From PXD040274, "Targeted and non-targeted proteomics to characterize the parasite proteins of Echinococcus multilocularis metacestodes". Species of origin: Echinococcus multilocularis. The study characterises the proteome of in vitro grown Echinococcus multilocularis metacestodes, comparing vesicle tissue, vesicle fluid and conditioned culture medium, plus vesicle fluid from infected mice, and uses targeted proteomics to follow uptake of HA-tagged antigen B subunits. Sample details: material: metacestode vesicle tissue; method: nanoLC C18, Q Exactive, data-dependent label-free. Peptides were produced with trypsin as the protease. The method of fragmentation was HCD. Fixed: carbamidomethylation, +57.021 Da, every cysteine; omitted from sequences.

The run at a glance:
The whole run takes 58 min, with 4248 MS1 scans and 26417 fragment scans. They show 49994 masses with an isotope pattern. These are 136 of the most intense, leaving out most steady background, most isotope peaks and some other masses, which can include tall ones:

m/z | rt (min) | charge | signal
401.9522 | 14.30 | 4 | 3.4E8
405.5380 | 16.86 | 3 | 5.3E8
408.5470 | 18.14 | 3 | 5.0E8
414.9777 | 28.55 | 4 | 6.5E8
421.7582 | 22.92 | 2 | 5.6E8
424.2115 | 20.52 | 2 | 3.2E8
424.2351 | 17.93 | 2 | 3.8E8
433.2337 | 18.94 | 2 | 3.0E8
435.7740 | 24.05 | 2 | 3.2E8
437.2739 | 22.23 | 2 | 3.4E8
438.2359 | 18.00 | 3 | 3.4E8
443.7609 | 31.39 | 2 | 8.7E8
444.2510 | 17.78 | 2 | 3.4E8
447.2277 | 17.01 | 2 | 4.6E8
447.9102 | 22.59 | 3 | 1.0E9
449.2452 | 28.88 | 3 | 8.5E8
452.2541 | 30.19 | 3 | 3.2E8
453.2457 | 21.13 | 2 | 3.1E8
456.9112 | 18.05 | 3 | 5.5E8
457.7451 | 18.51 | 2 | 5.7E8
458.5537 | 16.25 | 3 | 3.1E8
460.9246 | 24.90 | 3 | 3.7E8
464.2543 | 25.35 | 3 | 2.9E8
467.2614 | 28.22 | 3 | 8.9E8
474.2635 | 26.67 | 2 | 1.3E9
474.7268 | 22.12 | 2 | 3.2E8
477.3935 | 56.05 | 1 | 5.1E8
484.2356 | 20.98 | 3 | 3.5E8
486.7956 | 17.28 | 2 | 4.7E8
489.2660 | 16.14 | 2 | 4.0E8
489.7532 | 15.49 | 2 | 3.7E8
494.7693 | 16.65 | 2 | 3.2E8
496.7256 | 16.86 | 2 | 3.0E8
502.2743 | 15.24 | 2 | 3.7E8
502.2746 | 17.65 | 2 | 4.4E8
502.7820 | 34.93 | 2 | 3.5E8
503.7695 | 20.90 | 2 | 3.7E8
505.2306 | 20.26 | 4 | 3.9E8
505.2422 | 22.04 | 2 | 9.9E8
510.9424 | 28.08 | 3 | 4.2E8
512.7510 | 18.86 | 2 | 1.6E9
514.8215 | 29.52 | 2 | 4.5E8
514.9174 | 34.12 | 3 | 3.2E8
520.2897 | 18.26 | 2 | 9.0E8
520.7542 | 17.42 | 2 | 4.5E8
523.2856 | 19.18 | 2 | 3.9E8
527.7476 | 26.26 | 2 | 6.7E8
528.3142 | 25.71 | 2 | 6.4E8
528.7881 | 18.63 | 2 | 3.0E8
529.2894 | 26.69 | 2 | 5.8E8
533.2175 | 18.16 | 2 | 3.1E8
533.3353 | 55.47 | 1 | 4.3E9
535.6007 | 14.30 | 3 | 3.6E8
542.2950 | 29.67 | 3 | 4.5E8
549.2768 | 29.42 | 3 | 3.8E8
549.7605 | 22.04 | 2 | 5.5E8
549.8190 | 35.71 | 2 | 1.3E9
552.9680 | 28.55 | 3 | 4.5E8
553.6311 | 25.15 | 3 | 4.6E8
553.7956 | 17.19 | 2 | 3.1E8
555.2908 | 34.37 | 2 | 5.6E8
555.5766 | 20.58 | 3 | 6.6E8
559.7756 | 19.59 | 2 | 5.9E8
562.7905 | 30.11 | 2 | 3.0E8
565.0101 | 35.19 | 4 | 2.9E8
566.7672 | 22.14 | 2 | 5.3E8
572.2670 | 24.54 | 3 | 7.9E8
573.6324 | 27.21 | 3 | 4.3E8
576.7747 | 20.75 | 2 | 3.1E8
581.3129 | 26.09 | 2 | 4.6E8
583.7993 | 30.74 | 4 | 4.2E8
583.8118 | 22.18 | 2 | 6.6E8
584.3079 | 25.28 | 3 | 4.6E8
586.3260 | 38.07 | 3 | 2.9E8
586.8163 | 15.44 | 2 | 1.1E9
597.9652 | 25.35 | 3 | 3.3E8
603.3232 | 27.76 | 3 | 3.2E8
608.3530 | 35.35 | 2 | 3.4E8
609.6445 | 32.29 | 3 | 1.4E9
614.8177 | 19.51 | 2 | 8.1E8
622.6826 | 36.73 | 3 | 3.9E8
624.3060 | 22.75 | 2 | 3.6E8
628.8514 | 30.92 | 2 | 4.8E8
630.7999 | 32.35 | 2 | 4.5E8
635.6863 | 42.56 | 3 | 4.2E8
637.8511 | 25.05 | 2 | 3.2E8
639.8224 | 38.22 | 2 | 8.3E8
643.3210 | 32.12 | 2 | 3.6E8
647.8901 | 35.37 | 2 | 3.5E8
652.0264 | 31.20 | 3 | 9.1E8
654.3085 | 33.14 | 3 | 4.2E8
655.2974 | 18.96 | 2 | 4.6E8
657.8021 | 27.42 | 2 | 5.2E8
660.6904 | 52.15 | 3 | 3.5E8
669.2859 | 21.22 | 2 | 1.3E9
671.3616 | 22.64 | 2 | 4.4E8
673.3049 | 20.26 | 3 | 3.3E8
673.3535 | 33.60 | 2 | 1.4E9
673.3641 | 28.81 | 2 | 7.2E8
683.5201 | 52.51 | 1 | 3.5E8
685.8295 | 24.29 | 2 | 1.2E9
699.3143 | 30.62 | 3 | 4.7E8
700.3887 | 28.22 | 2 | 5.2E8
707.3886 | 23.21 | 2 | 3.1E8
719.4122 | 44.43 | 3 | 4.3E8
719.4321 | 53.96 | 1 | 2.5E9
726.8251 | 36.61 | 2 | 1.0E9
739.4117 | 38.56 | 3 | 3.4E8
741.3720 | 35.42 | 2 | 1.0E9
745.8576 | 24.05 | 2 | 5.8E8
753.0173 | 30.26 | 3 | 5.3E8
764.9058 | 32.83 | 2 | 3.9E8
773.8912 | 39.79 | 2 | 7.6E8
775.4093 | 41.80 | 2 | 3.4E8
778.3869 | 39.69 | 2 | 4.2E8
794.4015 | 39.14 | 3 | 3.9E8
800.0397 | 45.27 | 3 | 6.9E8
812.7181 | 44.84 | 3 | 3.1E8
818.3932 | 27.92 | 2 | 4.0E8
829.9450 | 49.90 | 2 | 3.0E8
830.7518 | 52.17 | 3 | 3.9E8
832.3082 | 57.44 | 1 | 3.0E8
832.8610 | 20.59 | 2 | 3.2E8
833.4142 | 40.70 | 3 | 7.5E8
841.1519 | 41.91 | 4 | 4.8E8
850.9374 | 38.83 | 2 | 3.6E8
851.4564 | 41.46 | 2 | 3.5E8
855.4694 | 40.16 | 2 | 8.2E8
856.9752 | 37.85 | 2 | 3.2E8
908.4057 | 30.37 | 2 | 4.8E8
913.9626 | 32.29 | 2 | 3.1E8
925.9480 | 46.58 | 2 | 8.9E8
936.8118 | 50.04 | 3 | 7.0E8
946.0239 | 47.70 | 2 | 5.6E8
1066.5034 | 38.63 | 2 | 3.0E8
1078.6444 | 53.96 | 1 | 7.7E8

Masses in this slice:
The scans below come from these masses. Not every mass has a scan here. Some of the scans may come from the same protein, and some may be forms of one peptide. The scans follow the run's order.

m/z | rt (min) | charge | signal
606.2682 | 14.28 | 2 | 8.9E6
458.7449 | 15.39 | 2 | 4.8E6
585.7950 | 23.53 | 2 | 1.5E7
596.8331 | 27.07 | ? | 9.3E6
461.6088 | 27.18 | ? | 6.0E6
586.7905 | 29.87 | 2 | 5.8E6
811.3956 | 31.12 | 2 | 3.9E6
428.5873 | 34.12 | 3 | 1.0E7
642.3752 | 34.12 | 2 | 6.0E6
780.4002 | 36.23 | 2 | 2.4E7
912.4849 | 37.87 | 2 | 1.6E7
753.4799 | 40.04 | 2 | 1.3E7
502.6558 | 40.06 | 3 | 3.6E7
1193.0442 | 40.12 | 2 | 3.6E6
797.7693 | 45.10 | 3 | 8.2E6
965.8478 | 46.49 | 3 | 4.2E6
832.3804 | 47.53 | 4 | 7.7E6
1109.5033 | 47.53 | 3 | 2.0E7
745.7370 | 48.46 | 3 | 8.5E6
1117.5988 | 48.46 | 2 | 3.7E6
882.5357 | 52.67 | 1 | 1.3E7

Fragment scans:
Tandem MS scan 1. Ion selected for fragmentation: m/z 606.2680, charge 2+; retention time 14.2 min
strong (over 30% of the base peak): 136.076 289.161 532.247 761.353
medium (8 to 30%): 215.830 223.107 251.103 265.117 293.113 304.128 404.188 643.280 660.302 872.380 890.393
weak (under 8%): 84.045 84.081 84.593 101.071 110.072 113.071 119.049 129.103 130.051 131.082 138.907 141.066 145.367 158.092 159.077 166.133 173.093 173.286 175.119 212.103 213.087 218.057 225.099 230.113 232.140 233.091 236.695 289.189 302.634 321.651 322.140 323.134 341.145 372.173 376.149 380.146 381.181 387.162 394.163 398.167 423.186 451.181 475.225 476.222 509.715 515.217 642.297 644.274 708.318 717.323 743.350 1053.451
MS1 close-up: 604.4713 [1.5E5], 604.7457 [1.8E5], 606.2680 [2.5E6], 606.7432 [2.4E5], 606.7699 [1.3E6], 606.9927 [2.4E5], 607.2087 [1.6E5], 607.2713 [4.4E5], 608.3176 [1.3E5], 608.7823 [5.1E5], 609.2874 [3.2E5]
ID: ASYETQGADGGR, confident, 99%
From: T-cell immunomodulatory protein (tip, S0ERX7)
Peak annotations: 84.045: imm(E-H2O), 101.071: imm(Q), 131.082: a(2), 136.076: imm(Y), 141.066: b(2)-H2O, 158.092: y(1)-NH3, 159.077: b(2), 175.119: y(1), 212.103: internal-TQ-H2O, 223.107: internal-SY-CO, 230.113: internal-TQ, 232.140: y(2), 233.091: internal-SY-H2O, 251.103: internal-SY, 265.117: internal-YE-CO, 289.161: y(3), 293.113: internal-YE, 304.128: b(3)-H2O, 321.651: y(7)-H2O²⁺, 322.140: b(3), 372.173: y(8)-H2O²⁺, 376.149: internal-YET-H2O, 380.146: internal-SYE, 381.181: y(8)²⁺, 387.162: y(4)-NH3, 394.163: internal-YET, 404.188: y(4), 423.186: a(4), 451.181: b(4), 475.225: y(5), 515.217: y(6)-NH3, 532.247: y(6), 642.297: y(7)-H2O, 643.280: y(7)-NH3, 660.302: y(7), 761.353: y(8), 872.380: y(9)-H2O, 890.393: y(9), 1053.451: y(10)

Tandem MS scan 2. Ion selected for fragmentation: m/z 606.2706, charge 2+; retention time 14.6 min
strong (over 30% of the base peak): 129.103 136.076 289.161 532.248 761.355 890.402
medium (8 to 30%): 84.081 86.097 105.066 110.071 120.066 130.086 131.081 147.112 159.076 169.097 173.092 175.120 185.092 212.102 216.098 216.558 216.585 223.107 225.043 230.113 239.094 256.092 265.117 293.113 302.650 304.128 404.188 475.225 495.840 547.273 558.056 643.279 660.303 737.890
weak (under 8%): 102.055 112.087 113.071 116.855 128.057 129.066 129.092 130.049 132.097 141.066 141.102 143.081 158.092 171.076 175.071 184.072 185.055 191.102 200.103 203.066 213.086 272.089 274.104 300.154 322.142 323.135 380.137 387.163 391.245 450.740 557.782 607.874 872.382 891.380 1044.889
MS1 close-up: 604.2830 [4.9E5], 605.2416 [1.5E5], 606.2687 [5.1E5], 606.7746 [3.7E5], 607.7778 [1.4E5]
Same precursor as scan 1 and at about the same time. Recurring here: that scan's y(1), y(3), y(4), y(5), y(6), y(7), y(8) and y(9).
ID: ASYETQGADGGR, confident, 99%
From: T-cell immunomodulatory protein (tip, S0ERX7)
Peak annotations: 102.055: imm(E), 112.087: imm(R-NH3), 129.066: internal-GA, 131.081: a(2), 136.076: imm(Y), 141.066: b(2)-H2O, 158.092: y(1)-NH3, 159.076: b(2), 175.120: y(1), 212.102: internal-TQ-H2O, 230.113: internal-TQ, 265.117: internal-YE-CO, 289.161: y(3), 293.113: internal-YE, 304.128: b(3)-H2O, 322.142: b(3), 387.163: y(4)-NH3, 404.188: y(4), 475.225: y(5), 532.248: y(6), 643.279: y(7)-NH3, 660.303: y(7), 761.355: y(8), 872.382: y(9)-H2O, 890.402: y(9)

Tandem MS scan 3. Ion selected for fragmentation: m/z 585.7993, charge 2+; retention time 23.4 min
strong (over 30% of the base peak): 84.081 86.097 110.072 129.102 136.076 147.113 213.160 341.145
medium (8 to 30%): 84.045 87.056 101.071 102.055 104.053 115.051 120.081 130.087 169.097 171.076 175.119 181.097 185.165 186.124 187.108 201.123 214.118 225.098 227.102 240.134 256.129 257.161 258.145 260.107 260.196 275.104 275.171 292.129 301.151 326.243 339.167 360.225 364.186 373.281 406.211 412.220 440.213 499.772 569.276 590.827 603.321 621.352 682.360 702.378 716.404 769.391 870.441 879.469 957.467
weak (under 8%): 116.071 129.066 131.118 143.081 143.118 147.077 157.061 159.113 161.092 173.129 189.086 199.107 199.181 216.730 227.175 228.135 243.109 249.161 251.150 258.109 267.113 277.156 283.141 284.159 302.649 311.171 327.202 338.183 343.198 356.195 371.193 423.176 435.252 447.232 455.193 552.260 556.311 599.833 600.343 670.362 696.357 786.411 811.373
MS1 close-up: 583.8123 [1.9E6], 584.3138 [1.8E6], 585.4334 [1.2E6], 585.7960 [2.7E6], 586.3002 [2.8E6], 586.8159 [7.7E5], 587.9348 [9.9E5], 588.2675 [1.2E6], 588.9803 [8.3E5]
ID: GGVSTSLYMQK, fairly confident, 90%
From: T-cell immunomodulatory protein (tip, S0ERX7)
Peak annotations: 84.045: imm(Q-NH3), 84.081: imm(K-NH3), 86.097: imm(L/I), 87.056: a(2), 101.071: imm(Q), 104.053: imm(M), 115.051: b(2), 129.102: y(1)-H2O, 130.087: y(1)-NH3, 136.076: imm(Y), 147.113: y(1), 186.124: a(3), 214.118: b(3), 257.161: y(2)-H2O, 258.145: y(2)-NH3, 275.171: y(2), 283.141: b(4)-H2O, 301.151: b(4), 364.186: internal-SLY, 406.211: y(3), 569.276: y(4), 682.360: y(5), 769.391: y(6), 870.441: y(7), 957.467: y(8)

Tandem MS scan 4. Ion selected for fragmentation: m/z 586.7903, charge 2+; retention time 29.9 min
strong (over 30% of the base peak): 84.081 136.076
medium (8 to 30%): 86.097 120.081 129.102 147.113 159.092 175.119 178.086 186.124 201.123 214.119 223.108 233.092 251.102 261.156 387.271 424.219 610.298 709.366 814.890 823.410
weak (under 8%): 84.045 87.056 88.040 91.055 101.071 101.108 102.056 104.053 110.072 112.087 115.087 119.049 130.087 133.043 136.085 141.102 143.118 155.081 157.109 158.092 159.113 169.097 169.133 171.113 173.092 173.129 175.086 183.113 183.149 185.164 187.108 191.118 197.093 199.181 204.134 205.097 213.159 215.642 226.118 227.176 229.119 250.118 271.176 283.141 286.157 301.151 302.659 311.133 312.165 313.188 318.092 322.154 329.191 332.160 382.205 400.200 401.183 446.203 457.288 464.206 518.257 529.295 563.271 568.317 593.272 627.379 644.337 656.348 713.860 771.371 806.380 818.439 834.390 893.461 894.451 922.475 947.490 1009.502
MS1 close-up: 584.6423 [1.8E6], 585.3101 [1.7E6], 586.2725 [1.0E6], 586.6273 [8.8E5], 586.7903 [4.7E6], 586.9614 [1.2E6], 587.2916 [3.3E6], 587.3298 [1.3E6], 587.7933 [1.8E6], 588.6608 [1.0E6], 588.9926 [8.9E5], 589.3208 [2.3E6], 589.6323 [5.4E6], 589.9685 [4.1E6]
ID: YSVNVWYGGK, confident, 99%
From: T-cell immunomodulatory protein (tip, S0ERX7)
Peak annotations: 84.081: imm(K-NH3), 87.056: imm(N), 101.108: imm(K), 129.102: y(1)-H2O, 130.087: y(1)-NH3, 136.076: imm(Y), 147.113: y(1), 159.092: imm(W), 186.124: y(2)-H2O, 187.108: y(2)-NH3, 204.134: y(2), 214.119: internal-VN, 223.108: a(2), 233.092: b(2)-H2O, 251.102: b(2), 261.156: y(3), 283.141: internal-SVN-H2O, 286.157: internal-VW, 301.151: internal-SVN, 313.188: internal-VNV, 332.160: b(3)-H2O, 400.200: internal-NVW, 424.219: y(4), 446.203: b(4)-H2O, 593.272: y(5)-NH3, 610.298: y(5), 709.366: y(6), 806.380: y(7)-NH3, 823.410: y(7), 922.475: y(8), 1009.502: y(9)

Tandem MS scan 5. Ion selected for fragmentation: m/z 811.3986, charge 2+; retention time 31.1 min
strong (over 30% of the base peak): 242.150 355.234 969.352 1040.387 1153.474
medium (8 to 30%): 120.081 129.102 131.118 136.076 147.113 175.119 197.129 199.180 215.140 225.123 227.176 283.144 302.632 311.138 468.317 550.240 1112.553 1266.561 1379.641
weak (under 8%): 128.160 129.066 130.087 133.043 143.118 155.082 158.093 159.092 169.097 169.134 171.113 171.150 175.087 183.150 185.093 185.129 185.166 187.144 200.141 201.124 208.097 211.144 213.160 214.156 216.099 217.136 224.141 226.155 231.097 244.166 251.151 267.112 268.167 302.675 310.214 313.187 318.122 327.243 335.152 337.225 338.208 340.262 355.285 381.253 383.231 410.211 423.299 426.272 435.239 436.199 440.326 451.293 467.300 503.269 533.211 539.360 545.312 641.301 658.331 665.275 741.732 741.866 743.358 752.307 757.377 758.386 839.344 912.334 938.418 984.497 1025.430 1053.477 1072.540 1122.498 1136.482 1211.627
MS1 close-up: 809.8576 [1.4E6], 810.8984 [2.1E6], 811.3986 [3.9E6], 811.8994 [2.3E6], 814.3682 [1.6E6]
ID: IQLLIAGCSDNTCR selected as M+1, confident, 99%
From: T-cell immunomodulatory protein (tip, S0ERX7)
Peak annotations: 129.066: internal-AG, 133.043: imm(C(cam)), 158.093: y(1)-NH3, 175.119: y(1), 185.129: internal-IA, 199.180: internal-LL-CO, 214.156: a(2), 216.099: internal-NT, 224.141: b(2)-H2O, 225.123: b(2)-NH3, 227.176: internal-LL, 242.150: b(2), 318.122: y(2)-NH3, 327.243: a(3), 335.152: y(2), 337.225: b(3)-H2O, 338.208: b(3)-NH3, 340.262: internal-LLI, 355.234: b(3), 436.199: y(3), 440.326: a(4), 451.293: b(4)-NH3, 468.317: b(4), 533.211: y(4)-NH3, 550.240: y(4), 665.275: y(5), 752.307: y(6), 912.334: y(7), 969.352: y(8), 1040.387: y(9), 1153.474: y(10), 1266.561: y(11), 1379.641: y(12)

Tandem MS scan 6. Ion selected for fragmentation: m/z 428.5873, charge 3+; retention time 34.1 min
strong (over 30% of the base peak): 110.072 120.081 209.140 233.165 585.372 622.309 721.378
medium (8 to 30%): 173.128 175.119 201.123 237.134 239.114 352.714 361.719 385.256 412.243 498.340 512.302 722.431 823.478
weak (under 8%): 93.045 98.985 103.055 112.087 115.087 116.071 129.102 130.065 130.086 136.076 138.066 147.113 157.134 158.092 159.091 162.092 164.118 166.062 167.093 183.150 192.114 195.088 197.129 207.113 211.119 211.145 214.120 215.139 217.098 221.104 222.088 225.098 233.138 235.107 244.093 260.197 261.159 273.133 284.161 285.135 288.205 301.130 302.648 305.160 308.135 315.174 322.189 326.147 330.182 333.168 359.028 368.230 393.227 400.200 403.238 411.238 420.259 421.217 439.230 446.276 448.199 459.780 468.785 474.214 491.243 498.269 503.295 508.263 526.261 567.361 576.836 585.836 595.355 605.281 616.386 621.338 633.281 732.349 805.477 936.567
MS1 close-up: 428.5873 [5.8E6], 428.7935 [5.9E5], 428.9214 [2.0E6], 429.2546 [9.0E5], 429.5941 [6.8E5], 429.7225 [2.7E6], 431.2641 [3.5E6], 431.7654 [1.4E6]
ID: LFSLTHSLPLR, confident, 99%
From: T-cell immunomodulatory protein (tip, S0ERX7)
Peak annotations: 110.072: imm(H), 112.087: imm(R-NH3), 120.081: imm(F), 158.092: y(1)-NH3, 173.128: internal-SL-CO, 175.119: y(1), 183.150: internal-LP-CO, 197.129: internal-LT-H2O, 201.123: internal-SL, 207.113: internal-FS-CO, 211.119: internal-TH-CO, 211.145: internal-LP, 215.139: internal-LT, 217.098: internal-FS-H2O, 221.104: internal-TH-H2O, 225.098: internal-HS, 233.165: a(2), 235.107: internal-FS, 239.114: internal-TH, 261.159: b(2), 288.205: y(2), 308.135: internal-THS-H2O, 326.147: internal-THS, 330.182: b(3)-H2O, 352.714: y(6)-H2O²⁺, 361.719: y(6)²⁺, 368.230: y(3)-NH3, 385.256: y(3), 403.238: y(7)-H2O²⁺, 412.243: y(7)²⁺, 439.230: internal-SLTH, 459.780: y(8)-H2O²⁺, 468.785: y(8)²⁺, 498.340: y(4), 503.295: y(9)-H2O²⁺, 512.302: y(9)²⁺, 567.361: y(5)-H2O, 576.836: y(10)-H2O²⁺, 585.372: y(5), 585.836: y(10)²⁺, 722.431: y(6), 823.478: y(7), 936.567: y(8)

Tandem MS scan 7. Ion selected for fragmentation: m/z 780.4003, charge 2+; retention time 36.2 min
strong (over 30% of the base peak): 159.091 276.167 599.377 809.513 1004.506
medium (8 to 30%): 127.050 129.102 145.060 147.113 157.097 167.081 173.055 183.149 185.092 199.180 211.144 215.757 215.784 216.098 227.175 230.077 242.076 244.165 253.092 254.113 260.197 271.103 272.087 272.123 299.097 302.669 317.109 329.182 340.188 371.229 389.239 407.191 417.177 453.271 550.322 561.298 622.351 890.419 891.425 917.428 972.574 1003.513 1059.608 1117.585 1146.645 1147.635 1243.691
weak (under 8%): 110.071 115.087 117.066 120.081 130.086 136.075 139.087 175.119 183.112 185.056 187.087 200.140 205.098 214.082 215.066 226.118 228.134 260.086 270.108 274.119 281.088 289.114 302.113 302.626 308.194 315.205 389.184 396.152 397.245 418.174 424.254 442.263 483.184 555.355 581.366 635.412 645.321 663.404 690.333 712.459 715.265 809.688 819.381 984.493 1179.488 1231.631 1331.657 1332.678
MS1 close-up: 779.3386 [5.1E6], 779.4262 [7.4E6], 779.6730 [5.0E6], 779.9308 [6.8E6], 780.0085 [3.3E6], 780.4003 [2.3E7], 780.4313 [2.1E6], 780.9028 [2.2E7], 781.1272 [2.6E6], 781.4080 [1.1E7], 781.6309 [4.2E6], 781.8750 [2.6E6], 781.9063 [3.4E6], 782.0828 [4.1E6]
ID: GDGSPSSYPLPIELK, confident, 99%
From: T-cell immunomodulatory protein (tip, S0ERX7)
Peak annotations: 129.102: y(1)-H2O, 130.086: y(1)-NH3, 136.075: imm(Y), 145.060: a(2), 147.113: y(1), 173.055: b(2), 230.077: b(3), 242.076: internal-DGS-H2O, 254.113: internal-SPS-H2O, 260.086: internal-DGS, 260.197: y(2), 272.123: internal-SPS, 289.114: a(4), 299.097: b(4)-H2O, 308.194: internal-PLP, 317.109: b(4), 340.188: internal-PIE, 371.229: y(3)-H2O, 389.239: y(3), 396.152: b(5)-H2O, 453.271: internal-LPIE, 483.184: b(6)-H2O, 550.322: internal-PLPIE, 581.366: y(5)-H2O, 599.377: y(5), 622.351: y(11)²⁺, 645.321: internal-PSSYPL, 663.404: internal-PLPIEL, 712.459: y(6), 809.513: y(7), 972.574: y(8), 1059.608: y(9), 1146.645: y(10), 1243.691: y(11)
Likely interfering peptide: LLTNIIAEEGIDTR [z=2] - 175.119: y(1), 227.175: b(2), 276.167: y(2), 442.263: b(4), 561.298: y(5), 819.381: y(7), 890.419: y(8)

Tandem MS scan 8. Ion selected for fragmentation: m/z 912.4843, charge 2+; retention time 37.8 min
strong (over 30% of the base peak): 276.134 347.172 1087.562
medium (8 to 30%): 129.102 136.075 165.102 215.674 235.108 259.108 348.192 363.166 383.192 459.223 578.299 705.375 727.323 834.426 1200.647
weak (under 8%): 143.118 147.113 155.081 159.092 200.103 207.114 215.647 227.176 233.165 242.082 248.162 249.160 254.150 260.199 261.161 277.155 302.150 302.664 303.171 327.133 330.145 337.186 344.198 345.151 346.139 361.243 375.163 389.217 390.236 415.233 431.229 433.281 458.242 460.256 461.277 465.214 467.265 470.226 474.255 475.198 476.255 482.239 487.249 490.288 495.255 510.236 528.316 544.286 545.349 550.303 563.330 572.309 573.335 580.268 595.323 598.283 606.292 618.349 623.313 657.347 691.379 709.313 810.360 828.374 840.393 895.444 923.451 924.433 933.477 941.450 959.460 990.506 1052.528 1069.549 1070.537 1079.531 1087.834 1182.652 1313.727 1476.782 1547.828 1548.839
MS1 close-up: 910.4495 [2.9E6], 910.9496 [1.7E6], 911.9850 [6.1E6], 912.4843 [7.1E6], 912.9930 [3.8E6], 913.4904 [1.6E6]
ID: FQAYLLPGVESQETLK selected as M+1, confident, 99%
From: T-cell immunomodulatory protein (tip, S0ERX7)
Peak annotations: 129.102: y(1)-H2O, 136.075: imm(Y), 147.113: y(1), 155.081: internal-PG, 200.103: internal-QA, 207.114: internal-AY-CO, 227.176: internal-LL, 235.108: internal-AY, 249.160: internal-YL-CO, 254.150: internal-PGV, 259.108: b(2)-NH3, 260.199: y(2), 276.134: b(2), 277.155: internal-YL, 330.145: b(3)-NH3, 347.172: b(3), 348.192: internal-AYL, 361.243: y(3), 363.166: internal-QAY, 383.192: internal-PGVE, 390.236: internal-YLL, 458.242: y(8)-H2O²⁺, 461.277: internal-AYLL, 470.226: internal-PGVES, 482.239: a(4), 487.249: y(9)-NH3²⁺, 490.288: y(4), 510.236: b(4), 544.286: y(10)²⁺, 595.323: a(5), 598.283: internal-PGVESQ, 606.292: b(5)-NH3, 618.349: y(5), 623.313: b(5), 705.375: y(6), 834.426: y(7), 933.477: y(8), 990.506: y(9), 1069.549: y(10)-H2O, 1070.537: y(10)-NH3, 1087.562: y(10), 1182.652: y(11)-H2O, 1200.647: y(11), 1313.727: y(12), 1476.782: y(13), 1547.828: y(14), 1548.839: y(14) M+1

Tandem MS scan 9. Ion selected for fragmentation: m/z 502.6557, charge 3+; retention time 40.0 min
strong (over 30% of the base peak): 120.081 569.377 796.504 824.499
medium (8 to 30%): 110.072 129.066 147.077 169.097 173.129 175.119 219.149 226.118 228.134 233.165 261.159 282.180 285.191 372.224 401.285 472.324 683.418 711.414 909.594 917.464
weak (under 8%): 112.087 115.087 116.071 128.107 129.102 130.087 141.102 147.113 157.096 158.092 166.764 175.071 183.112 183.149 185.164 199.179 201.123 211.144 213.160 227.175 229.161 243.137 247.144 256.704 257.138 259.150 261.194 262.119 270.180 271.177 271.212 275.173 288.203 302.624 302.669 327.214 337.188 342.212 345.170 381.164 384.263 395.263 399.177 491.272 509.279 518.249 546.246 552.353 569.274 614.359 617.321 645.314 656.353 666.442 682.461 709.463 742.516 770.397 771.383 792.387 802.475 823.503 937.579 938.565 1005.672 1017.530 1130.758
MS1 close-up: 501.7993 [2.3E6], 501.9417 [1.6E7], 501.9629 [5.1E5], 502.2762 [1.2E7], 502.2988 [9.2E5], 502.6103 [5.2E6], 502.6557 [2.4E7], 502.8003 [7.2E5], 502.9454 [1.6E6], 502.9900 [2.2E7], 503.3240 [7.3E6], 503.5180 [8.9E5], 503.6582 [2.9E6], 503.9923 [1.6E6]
ID: SSGLRPIILPAILR, confident, 99%
From: T-cell immunomodulatory protein (tip, S0ERX7)
Peak annotations: 112.087: imm(R-NH3), 147.077: a(2), 158.092: y(1)-NH3, 175.071: b(2), 175.119: y(1), 271.177: y(2)-NH3, 282.180: internal-LPA, 285.191: y(5)²⁺, 288.203: y(2), 327.214: internal-GLR, 384.263: y(3)-NH3, 395.263: internal-ILPA, 401.285: y(3), 472.324: y(4), 552.353: y(5)-NH3, 569.377: y(5), 666.442: y(12)²⁺, 682.461: y(6), 683.418: a(7), 711.414: b(7), 796.504: a(8), 824.499: b(8), 937.579: b(9), 1005.672: y(9)
Likely interfering peptide: AGVLFVFNFHPQK [z=3] - 129.066: b(2), 147.113: y(1), 228.134: b(3), 275.173: y(2), 372.224: y(3), 509.279: y(4), 656.353: y(5), 770.397: y(6), 917.464: y(7)

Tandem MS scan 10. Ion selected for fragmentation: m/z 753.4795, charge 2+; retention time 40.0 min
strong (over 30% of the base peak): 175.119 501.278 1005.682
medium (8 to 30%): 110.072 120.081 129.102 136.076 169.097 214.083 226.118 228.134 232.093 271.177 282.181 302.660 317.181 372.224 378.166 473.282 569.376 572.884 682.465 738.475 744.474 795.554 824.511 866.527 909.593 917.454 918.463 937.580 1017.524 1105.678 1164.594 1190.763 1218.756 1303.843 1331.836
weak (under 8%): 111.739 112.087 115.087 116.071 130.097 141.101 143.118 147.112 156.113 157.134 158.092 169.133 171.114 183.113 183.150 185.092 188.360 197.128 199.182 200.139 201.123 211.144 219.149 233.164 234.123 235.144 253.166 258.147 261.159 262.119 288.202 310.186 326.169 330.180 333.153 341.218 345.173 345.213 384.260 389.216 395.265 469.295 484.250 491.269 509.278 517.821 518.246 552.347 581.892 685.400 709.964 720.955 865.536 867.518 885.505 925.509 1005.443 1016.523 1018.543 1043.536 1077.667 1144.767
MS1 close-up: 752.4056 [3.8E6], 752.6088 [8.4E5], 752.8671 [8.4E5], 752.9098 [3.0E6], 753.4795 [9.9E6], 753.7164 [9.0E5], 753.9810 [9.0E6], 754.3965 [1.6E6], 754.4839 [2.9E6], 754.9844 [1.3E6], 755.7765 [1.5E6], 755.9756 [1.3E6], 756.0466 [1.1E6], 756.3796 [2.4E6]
The same neutral mass as scan 9, in a different charge state and at about the same time. Shared peaks include that scan's b(9), y(1), y(2), y(5), y(6) and y(9).
ID: SSGLRPIILPAILR, confident, 99%
From: T-cell immunomodulatory protein (tip, S0ERX7)
Peak annotations: 112.087: imm(R-NH3), 141.101: internal-PA-CO, 143.118: internal-GL-CO, 158.092: y(1)-NH3, 169.097: internal-PA, 171.114: internal-GL, 175.119: y(1), 183.150: internal-PI-CO, 211.144: internal-PI, 214.083: b(3)-H2O, 232.093: b(3), 258.147: internal-SGL, 271.177: y(2)-NH3, 282.181: internal-LPA, 288.202: y(2), 317.181: a(4), 345.173: b(4), 384.260: y(3)-NH3, 395.265: internal-ILPA, 469.295: b(9)²⁺, 473.282: a(5), 484.250: b(5)-NH3, 501.278: b(5), 517.821: b(10)²⁺, 552.347: y(5)-NH3, 569.376: y(5), 572.884: y(10)-NH3²⁺, 682.465: y(6), 709.964: y(13)²⁺, 744.474: prec-H2O²⁺, 795.554: y(7), 909.593: a(9), 937.580: b(9), 1005.682: y(9), 1105.678: b(11), 1144.767: y(10)-NH3, 1190.763: a(12), 1218.756: b(12), 1303.843: a(13), 1331.836: b(13)

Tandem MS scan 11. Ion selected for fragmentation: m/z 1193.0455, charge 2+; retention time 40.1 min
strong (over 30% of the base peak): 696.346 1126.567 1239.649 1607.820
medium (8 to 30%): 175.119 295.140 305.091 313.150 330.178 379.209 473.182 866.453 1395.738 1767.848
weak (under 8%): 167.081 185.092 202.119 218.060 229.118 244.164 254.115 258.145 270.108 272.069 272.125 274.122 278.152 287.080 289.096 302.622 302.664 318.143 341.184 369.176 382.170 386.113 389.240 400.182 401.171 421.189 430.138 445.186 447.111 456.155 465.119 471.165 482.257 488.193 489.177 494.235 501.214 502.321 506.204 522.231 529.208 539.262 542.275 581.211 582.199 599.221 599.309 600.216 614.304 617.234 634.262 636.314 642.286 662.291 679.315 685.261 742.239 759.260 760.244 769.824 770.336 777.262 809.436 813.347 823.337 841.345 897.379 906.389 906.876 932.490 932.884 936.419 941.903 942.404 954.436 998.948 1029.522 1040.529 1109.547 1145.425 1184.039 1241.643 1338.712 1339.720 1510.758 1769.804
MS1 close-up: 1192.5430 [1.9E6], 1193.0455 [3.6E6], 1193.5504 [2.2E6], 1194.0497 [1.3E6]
ID: CGSPSQCPDGVLPYGLPGYGFR selected as M+1, confident, 99%
From: T-cell immunomodulatory protein (tip, S0ERX7)
Peak annotations: 167.081: internal-SP-H2O, 175.119: y(1), 185.092: internal-SP, 218.060: b(2), 254.115: internal-SPS-H2O, 270.108: internal-PDG, 272.125: internal-SPS, 287.080: b(3)-H2O, 289.096: internal-QC, 295.140: internal-PSQ-H2O, 305.091: b(3), 313.150: internal-PSQ, 318.143: internal-PYG, 369.176: internal-PDGV, 379.209: y(3), 400.182: internal-SPSQ, 430.138: internal-CPDG, 471.165: b(5)-H2O, 473.182: internal-PSQC, 482.257: internal-PDGVL, 489.177: b(5), 522.231: internal-PGYGF, 542.275: y(4), 599.221: b(6)-H2O, 600.216: b(6)-NH3, 617.234: b(6), 679.315: y(6)-NH3, 685.261: internal-PSQCPD, 696.346: y(6), 759.260: b(7)-H2O, 760.244: b(7)-NH3, 777.262: b(7), 809.436: y(7), 866.453: y(8), 1029.522: y(9), 1109.547: y(10)-NH3, 1126.567: y(10), 1145.425: b(11), 1184.039: prec-NH3²⁺, 1239.649: y(11), 1338.712: y(12), 1339.720: y(12) M+1, 1395.738: y(13), 1510.758: y(14), 1607.820: y(15), 1767.848: y(16)

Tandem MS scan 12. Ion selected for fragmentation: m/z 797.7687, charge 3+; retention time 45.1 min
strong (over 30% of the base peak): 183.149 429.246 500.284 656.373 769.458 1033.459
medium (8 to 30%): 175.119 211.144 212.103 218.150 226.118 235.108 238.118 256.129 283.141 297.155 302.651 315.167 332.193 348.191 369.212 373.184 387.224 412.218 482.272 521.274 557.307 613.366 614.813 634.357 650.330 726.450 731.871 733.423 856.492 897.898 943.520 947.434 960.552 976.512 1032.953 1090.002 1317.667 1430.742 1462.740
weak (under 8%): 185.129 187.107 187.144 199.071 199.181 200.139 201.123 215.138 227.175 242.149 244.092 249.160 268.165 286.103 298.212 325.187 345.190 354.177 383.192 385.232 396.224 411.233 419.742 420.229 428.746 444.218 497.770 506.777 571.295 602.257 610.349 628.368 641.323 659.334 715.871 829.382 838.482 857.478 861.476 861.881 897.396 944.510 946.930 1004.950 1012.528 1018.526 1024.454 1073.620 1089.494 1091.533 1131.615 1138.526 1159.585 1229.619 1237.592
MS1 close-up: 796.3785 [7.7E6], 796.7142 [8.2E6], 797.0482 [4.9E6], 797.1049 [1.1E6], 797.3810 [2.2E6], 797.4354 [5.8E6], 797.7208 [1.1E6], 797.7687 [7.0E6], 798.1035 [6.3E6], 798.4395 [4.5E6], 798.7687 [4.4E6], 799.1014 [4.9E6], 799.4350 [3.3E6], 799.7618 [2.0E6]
ID: RTDAIVLSSSESALYALLAPNAK selected as M+1, confident, 99%
From: T-cell immunomodulatory protein (tip, S0ERX7)
Peak annotations: 185.129: internal-AI, 199.181: internal-LL-CO, 200.139: y(2)-H2O, 201.123: y(2)-NH3, 212.103: internal-PN, 218.150: y(2), 227.175: internal-LL, 235.108: internal-YA, 283.141: internal-APN, 298.212: internal-ALL, 315.167: y(3)-NH3, 332.193: y(3), 345.190: a(3), 348.191: internal-ALY, 354.177: internal-APNA, 373.184: b(3), 385.232: b(7)²⁺, 387.224: internal-VLSS, 396.224: internal-LAPN, 411.233: y(4)-H2O, 412.218: y(4)-NH3, 419.742: b(8)-H2O²⁺, 420.229: b(8)-NH3²⁺, 428.746: b(8)²⁺, 429.246: y(4), 444.218: b(4), 500.284: y(5), 506.777: b(10)-H2O²⁺, 557.307: b(5), 571.295: b(11)-H2O²⁺, 613.366: y(6), 614.813: b(12)-H2O²⁺, 650.330: b(13)-H2O²⁺, 656.373: b(6), 659.334: b(13)²⁺, 715.871: b(14)²⁺, 726.450: y(7), 769.458: b(7), 838.482: b(8)-H2O, 856.492: b(8), 943.520: b(9), 960.552: y(9), 1012.528: b(10)-H2O, 1159.585: b(11), 1317.667: b(13), 1430.742: b(14)

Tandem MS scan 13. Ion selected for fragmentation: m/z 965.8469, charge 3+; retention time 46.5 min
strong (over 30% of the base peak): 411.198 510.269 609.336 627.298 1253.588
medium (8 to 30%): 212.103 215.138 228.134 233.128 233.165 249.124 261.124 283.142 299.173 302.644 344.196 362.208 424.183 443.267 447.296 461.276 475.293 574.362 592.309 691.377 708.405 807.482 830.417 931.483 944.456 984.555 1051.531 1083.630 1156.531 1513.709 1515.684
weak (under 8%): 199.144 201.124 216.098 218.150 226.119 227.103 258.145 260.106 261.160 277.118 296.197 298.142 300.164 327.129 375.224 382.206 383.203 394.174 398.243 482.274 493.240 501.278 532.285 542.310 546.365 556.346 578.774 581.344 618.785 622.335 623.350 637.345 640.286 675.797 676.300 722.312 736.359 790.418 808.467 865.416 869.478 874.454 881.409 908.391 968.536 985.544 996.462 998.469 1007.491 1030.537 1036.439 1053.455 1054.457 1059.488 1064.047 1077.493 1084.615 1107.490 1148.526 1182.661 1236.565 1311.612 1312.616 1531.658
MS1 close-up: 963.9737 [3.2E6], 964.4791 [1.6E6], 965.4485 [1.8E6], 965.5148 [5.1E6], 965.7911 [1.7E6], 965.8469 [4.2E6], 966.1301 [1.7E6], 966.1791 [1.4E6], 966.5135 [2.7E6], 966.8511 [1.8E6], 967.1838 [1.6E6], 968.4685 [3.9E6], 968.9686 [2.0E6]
ID: LTFIVPNAQVVVVPYPPDNPSNWQAK selected as M+2, confident, 98%
From: T-cell immunomodulatory protein (tip, S0ERX7)
Peak annotations: 201.124: y(2)-NH3, 215.138: b(2), 218.150: y(2), 283.142: internal-PNA, 296.197: internal-VVP, 299.173: internal-AQV, 327.129: internal-PDN, 344.196: b(3)-H2O, 362.208: b(3), 382.206: internal-VPNA, 398.243: internal-AQVV, 411.198: internal-PNAQ, 424.183: internal-PPDN, 447.296: a(4), 461.276: internal-TFIV, 475.293: b(4), 510.269: internal-PNAQV, 532.285: y(4), 546.365: a(5), 556.346: b(5)-H2O, 574.362: b(5), 578.774: y(10)²⁺, 609.336: internal-PNAQVV, 618.785: y(11)-NH3²⁺, 627.298: y(11)²⁺, 830.417: y(7), 944.456: y(8), 984.555: b(9), 1059.488: y(9), 1083.630: b(10), 1156.531: y(10), 1236.565: y(11)-NH3, 1253.588: y(11), 1513.709: y(13)

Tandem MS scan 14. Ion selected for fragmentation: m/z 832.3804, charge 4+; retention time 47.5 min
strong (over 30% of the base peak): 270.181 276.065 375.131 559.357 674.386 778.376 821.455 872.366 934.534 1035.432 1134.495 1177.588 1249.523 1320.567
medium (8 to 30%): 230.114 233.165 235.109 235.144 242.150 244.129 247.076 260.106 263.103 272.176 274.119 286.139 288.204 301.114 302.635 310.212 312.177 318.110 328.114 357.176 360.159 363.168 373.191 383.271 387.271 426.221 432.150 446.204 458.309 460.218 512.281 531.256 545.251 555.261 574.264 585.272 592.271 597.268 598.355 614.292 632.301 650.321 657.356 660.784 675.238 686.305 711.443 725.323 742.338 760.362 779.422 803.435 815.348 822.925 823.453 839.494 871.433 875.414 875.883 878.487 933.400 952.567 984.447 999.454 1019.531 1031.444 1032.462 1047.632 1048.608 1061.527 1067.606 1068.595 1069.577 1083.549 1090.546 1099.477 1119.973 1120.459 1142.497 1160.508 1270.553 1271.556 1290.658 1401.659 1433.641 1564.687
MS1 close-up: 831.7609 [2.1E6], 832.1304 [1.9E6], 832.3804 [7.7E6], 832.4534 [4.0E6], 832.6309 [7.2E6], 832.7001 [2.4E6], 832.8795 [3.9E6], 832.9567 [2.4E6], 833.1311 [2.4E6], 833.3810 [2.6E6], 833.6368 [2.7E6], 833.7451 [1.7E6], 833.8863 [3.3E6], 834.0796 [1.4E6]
ID: SVGSFATQPLVCDVNADMIADVYGEMENHR selected as M+1, fairly confident, 85% or SVGSFATQPLVCDVN[+0.9840]ADMIADVYGEMENHR, doubtful, 15%
The extra dalton could be deamidation or an isotope peak.
From: T-cell immunomodulatory protein (tip, S0ERX7)
Peak annotations (top candidate): 244.129: b(3), 286.139: internal-ADV, 301.114: internal-NAD, 310.212: internal-PLV, 312.177: y(2), 318.110: internal-ADM, 360.159: internal-DMI, 363.168: internal-GSFA, 373.191: internal-LVC, 375.131: internal-VCD, 426.221: y(3), 460.218: b(5)-H2O, 531.256: b(6)-H2O, 555.261: y(4), 585.272: internal-PLVCD, 632.301: b(7)-H2O, 650.321: b(7), 660.784: y(11)²⁺, 686.305: y(5), 760.362: b(8)-H2O, 778.376: b(8), 815.348: y(6), 872.366: y(7), 875.414: b(9), 875.883: y(15)²⁺, 1031.444: y(18)-NH3²⁺, 1035.432: y(8), 1069.577: b(11)-H2O, 1119.973: y(19)²⁺, 1134.495: y(9), 1160.508: y(20)-H2O²⁺, 1249.523: y(10), 1320.567: y(11), 1433.641: y(12), 1564.687: y(13)

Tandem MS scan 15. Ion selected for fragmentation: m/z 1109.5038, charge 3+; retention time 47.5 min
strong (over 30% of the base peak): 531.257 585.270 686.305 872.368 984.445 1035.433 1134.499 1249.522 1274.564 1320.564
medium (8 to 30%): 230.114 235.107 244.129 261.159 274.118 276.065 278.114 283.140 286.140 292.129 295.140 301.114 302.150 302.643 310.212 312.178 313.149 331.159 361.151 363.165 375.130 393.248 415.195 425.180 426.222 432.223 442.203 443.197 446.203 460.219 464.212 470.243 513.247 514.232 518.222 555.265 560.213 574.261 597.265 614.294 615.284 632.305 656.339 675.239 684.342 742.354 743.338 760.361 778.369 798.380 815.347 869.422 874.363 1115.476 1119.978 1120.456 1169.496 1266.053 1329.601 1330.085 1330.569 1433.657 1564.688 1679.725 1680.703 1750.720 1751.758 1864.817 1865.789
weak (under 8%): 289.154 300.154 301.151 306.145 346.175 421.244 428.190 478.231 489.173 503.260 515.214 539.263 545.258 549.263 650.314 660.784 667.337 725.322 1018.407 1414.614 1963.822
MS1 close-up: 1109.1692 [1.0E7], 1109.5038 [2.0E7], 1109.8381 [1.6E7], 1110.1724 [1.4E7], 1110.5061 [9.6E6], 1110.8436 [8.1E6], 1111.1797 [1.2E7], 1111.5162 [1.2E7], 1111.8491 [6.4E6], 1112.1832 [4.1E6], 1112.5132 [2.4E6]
ID: SVGSFATQPLVCDVNADMIADVYGEMENHR selected as M+1, confident, 99%
From: T-cell immunomodulatory protein (tip, S0ERX7)
Peak annotations: 230.114: internal-TQ, 235.107: internal-SF, 244.129: b(3), 274.118: internal-GSF-H2O, 276.065: internal-CD, 283.140: internal-ATQ-H2O, 286.140: internal-ADV, 292.129: internal-GSF, 300.154: internal-IAD, 301.114: internal-NAD, 301.151: internal-ATQ, 306.145: internal-SFA, 310.212: internal-PLV, 312.178: y(2), 313.149: b(4)-H2O, 331.159: b(4), 363.165: internal-GSFA, 426.222: y(3), 460.219: b(5)-H2O, 470.243: internal-PLVC, 478.231: b(5), 489.173: internal-CDVN, 518.222: y(8)²⁺, 531.257: b(6)-H2O, 549.263: b(6), 555.265: y(4), 585.270: internal-PLVCD, 632.305: b(7)-H2O, 650.314: b(7), 660.784: y(11)²⁺, 684.342: internal-PLVCDV, 686.305: y(5), 760.361: b(8)-H2O, 778.369: b(8), 815.347: y(6), 872.368: y(7), 1018.407: y(8)-NH3, 1035.433: y(8), 1119.978: y(19)²⁺, 1134.499: y(9), 1169.496: y(20)²⁺, 1249.522: y(10), 1266.053: y(22)-NH3²⁺, 1274.564: y(22)²⁺, 1320.564: y(11), 1329.601: y(23)-H2O²⁺, 1330.085: y(23)-NH3²⁺, 1433.657: y(12), 1564.688: y(13), 1679.725: y(14), 1864.817: y(16)

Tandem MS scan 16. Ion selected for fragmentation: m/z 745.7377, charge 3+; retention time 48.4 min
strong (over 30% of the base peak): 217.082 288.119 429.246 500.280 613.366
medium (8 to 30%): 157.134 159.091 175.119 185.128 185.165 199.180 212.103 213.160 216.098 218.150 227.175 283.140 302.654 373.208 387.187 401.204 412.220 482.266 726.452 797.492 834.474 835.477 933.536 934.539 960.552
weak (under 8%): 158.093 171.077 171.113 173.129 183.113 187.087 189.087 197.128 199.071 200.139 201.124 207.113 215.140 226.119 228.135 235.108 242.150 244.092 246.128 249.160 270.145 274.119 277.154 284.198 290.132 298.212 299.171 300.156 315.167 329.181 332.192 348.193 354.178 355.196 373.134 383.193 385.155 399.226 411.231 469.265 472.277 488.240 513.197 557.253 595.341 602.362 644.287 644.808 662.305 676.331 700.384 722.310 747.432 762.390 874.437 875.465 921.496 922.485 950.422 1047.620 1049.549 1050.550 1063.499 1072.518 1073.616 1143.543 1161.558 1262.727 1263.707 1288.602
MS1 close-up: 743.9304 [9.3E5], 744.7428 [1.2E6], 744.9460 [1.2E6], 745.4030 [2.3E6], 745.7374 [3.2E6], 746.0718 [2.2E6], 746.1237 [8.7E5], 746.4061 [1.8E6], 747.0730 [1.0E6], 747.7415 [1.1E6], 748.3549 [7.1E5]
ID: TDAIVLSSSESALYALLAPNAK selected as M+1, confident, 99%
From: T-cell immunomodulatory protein (tip, S0ERX7)
Peak annotations: 157.134: internal-AI-CO, 185.128: internal-AI, 185.165: internal-IV-CO, 189.087: a(2), 199.071: b(2)-H2O, 199.180: internal-LL-CO, 200.139: y(2)-H2O, 201.124: y(2)-NH3, 207.113: internal-YA-CO, 212.103: internal-PN, 213.160: internal-IV, 217.082: b(2), 218.150: y(2), 227.175: internal-LL, 235.108: internal-YA, 249.160: internal-LY-CO, 277.154: internal-LY, 283.140: internal-APN, 284.198: internal-AIV, 288.119: b(3), 298.212: internal-ALL, 300.156: internal-DAI, 315.167: y(3)-NH3, 332.192: y(3), 348.193: internal-ALY, 354.178: internal-APNA, 373.208: a(4), 383.193: b(4)-H2O, 399.226: internal-DAIV, 401.204: b(4), 412.220: y(4)-NH3, 429.246: y(4), 482.266: b(5)-H2O, 595.341: b(6)-H2O, 613.366: b(6), 700.384: b(7), 726.452: y(7), 797.492: y(8), 960.552: y(9), 1072.518: b(11)-H2O, 1143.543: b(12)-H2O, 1161.558: b(12)

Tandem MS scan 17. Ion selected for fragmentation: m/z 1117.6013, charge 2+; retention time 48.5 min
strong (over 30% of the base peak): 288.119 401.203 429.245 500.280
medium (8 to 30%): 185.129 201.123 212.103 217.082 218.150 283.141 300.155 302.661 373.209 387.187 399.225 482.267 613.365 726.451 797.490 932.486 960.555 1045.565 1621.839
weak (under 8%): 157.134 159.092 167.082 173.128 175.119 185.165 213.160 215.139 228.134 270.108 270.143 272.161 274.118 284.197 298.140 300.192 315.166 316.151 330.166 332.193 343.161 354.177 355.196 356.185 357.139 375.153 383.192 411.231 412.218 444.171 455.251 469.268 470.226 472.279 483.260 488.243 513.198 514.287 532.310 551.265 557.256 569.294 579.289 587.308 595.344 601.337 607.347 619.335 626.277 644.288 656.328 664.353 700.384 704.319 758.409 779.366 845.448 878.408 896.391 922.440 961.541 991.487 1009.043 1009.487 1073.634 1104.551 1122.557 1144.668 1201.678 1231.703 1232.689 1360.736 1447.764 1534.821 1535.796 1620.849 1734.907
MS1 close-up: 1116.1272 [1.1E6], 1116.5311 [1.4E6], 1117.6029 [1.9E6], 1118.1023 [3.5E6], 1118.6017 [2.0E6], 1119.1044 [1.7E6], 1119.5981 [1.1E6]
ID: TDAIVLSSSESALYALLAPNAK, confident, 99%
From: T-cell immunomodulatory protein (tip, S0ERX7)
Peak annotations: 157.134: internal-AI-CO, 185.129: internal-AI, 185.165: internal-IV-CO, 201.123: y(2)-NH3, 212.103: internal-PN, 213.160: internal-IV, 217.082: b(2), 218.150: y(2), 270.108: b(3)-H2O, 272.161: internal-SAL, 283.141: internal-APN, 284.197: internal-AIV, 288.119: b(3), 300.155: internal-DAI, 300.192: internal-VLS, 315.166: y(3)-NH3, 332.193: y(3), 354.177: internal-APNA, 373.209: a(4), 375.153: internal-SESA, 383.192: b(4)-H2O, 399.225: internal-DAIV, 401.203: b(4), 412.218: y(4)-NH3, 429.245: y(4), 472.279: a(5), 482.267: b(5)-H2O, 483.260: y(5)-NH3, 500.280: b(5), 595.344: b(6)-H2O, 607.347: y(12)-H2O²⁺, 613.365: b(6), 700.384: b(7), 726.451: y(7), 797.490: y(8), 960.555: y(9), 1073.634: y(10), 1144.668: y(11), 1231.703: y(12), 1360.736: y(13), 1447.764: y(14), 1534.821: y(15), 1621.839: b(16), 1734.907: b(17)

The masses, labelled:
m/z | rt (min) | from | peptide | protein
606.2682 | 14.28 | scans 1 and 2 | ASYETQGADGGR | tip
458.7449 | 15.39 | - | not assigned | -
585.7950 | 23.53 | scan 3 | GGVSTSLYMQK | tip
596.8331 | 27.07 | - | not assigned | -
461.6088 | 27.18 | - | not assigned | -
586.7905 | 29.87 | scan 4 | YSVNVWYGGK | tip
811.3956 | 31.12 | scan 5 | IQLLIAGCSDNTCR selected as M+1 | tip
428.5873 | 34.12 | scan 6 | LFSLTHSLPLR | tip
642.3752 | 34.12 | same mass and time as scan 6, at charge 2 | LFSLTHSLPLR | tip
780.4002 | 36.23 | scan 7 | GDGSPSSYPLPIELK | tip
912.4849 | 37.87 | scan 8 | FQAYLLPGVESQETLK selected as M+1 | tip
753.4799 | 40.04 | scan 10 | SSGLRPIILPAILR | tip
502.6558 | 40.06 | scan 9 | SSGLRPIILPAILR | tip
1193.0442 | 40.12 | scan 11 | CGSPSQCPDGVLPYGLPGYGFR selected as M+1 | tip
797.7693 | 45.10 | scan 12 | RTDAIVLSSSESALYALLAPNAK selected as M+1 | tip
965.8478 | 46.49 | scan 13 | LTFIVPNAQVVVVPYPPDNPSNWQAK selected as M+2 | tip
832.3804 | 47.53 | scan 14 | SVGSFATQPLVCDVNADMIADVYGEMENHR selected as M+1 | tip
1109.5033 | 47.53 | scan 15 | SVGSFATQPLVCDVNADMIADVYGEMENHR selected as M+1 | tip
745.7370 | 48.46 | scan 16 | TDAIVLSSSESALYALLAPNAK selected as M+1 | tip
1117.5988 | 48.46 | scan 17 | TDAIVLSSSESALYALLAPNAK | tip
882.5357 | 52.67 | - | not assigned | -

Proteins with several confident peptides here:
- Scans 1, 2, 3, 4, 5, 6, 7, 8, 9, 10, 11, 12, 13, 14, 15, 16 and 17: 13 peptides of T-cell immunomodulatory protein (tip, S0ERX7). These scans cover residues 50-72, 83-93, 118-127, 132-161, 220-234, 254-267, 338-351, 362-377, 400-410, 427-460 and 511-536 of its 592 residues.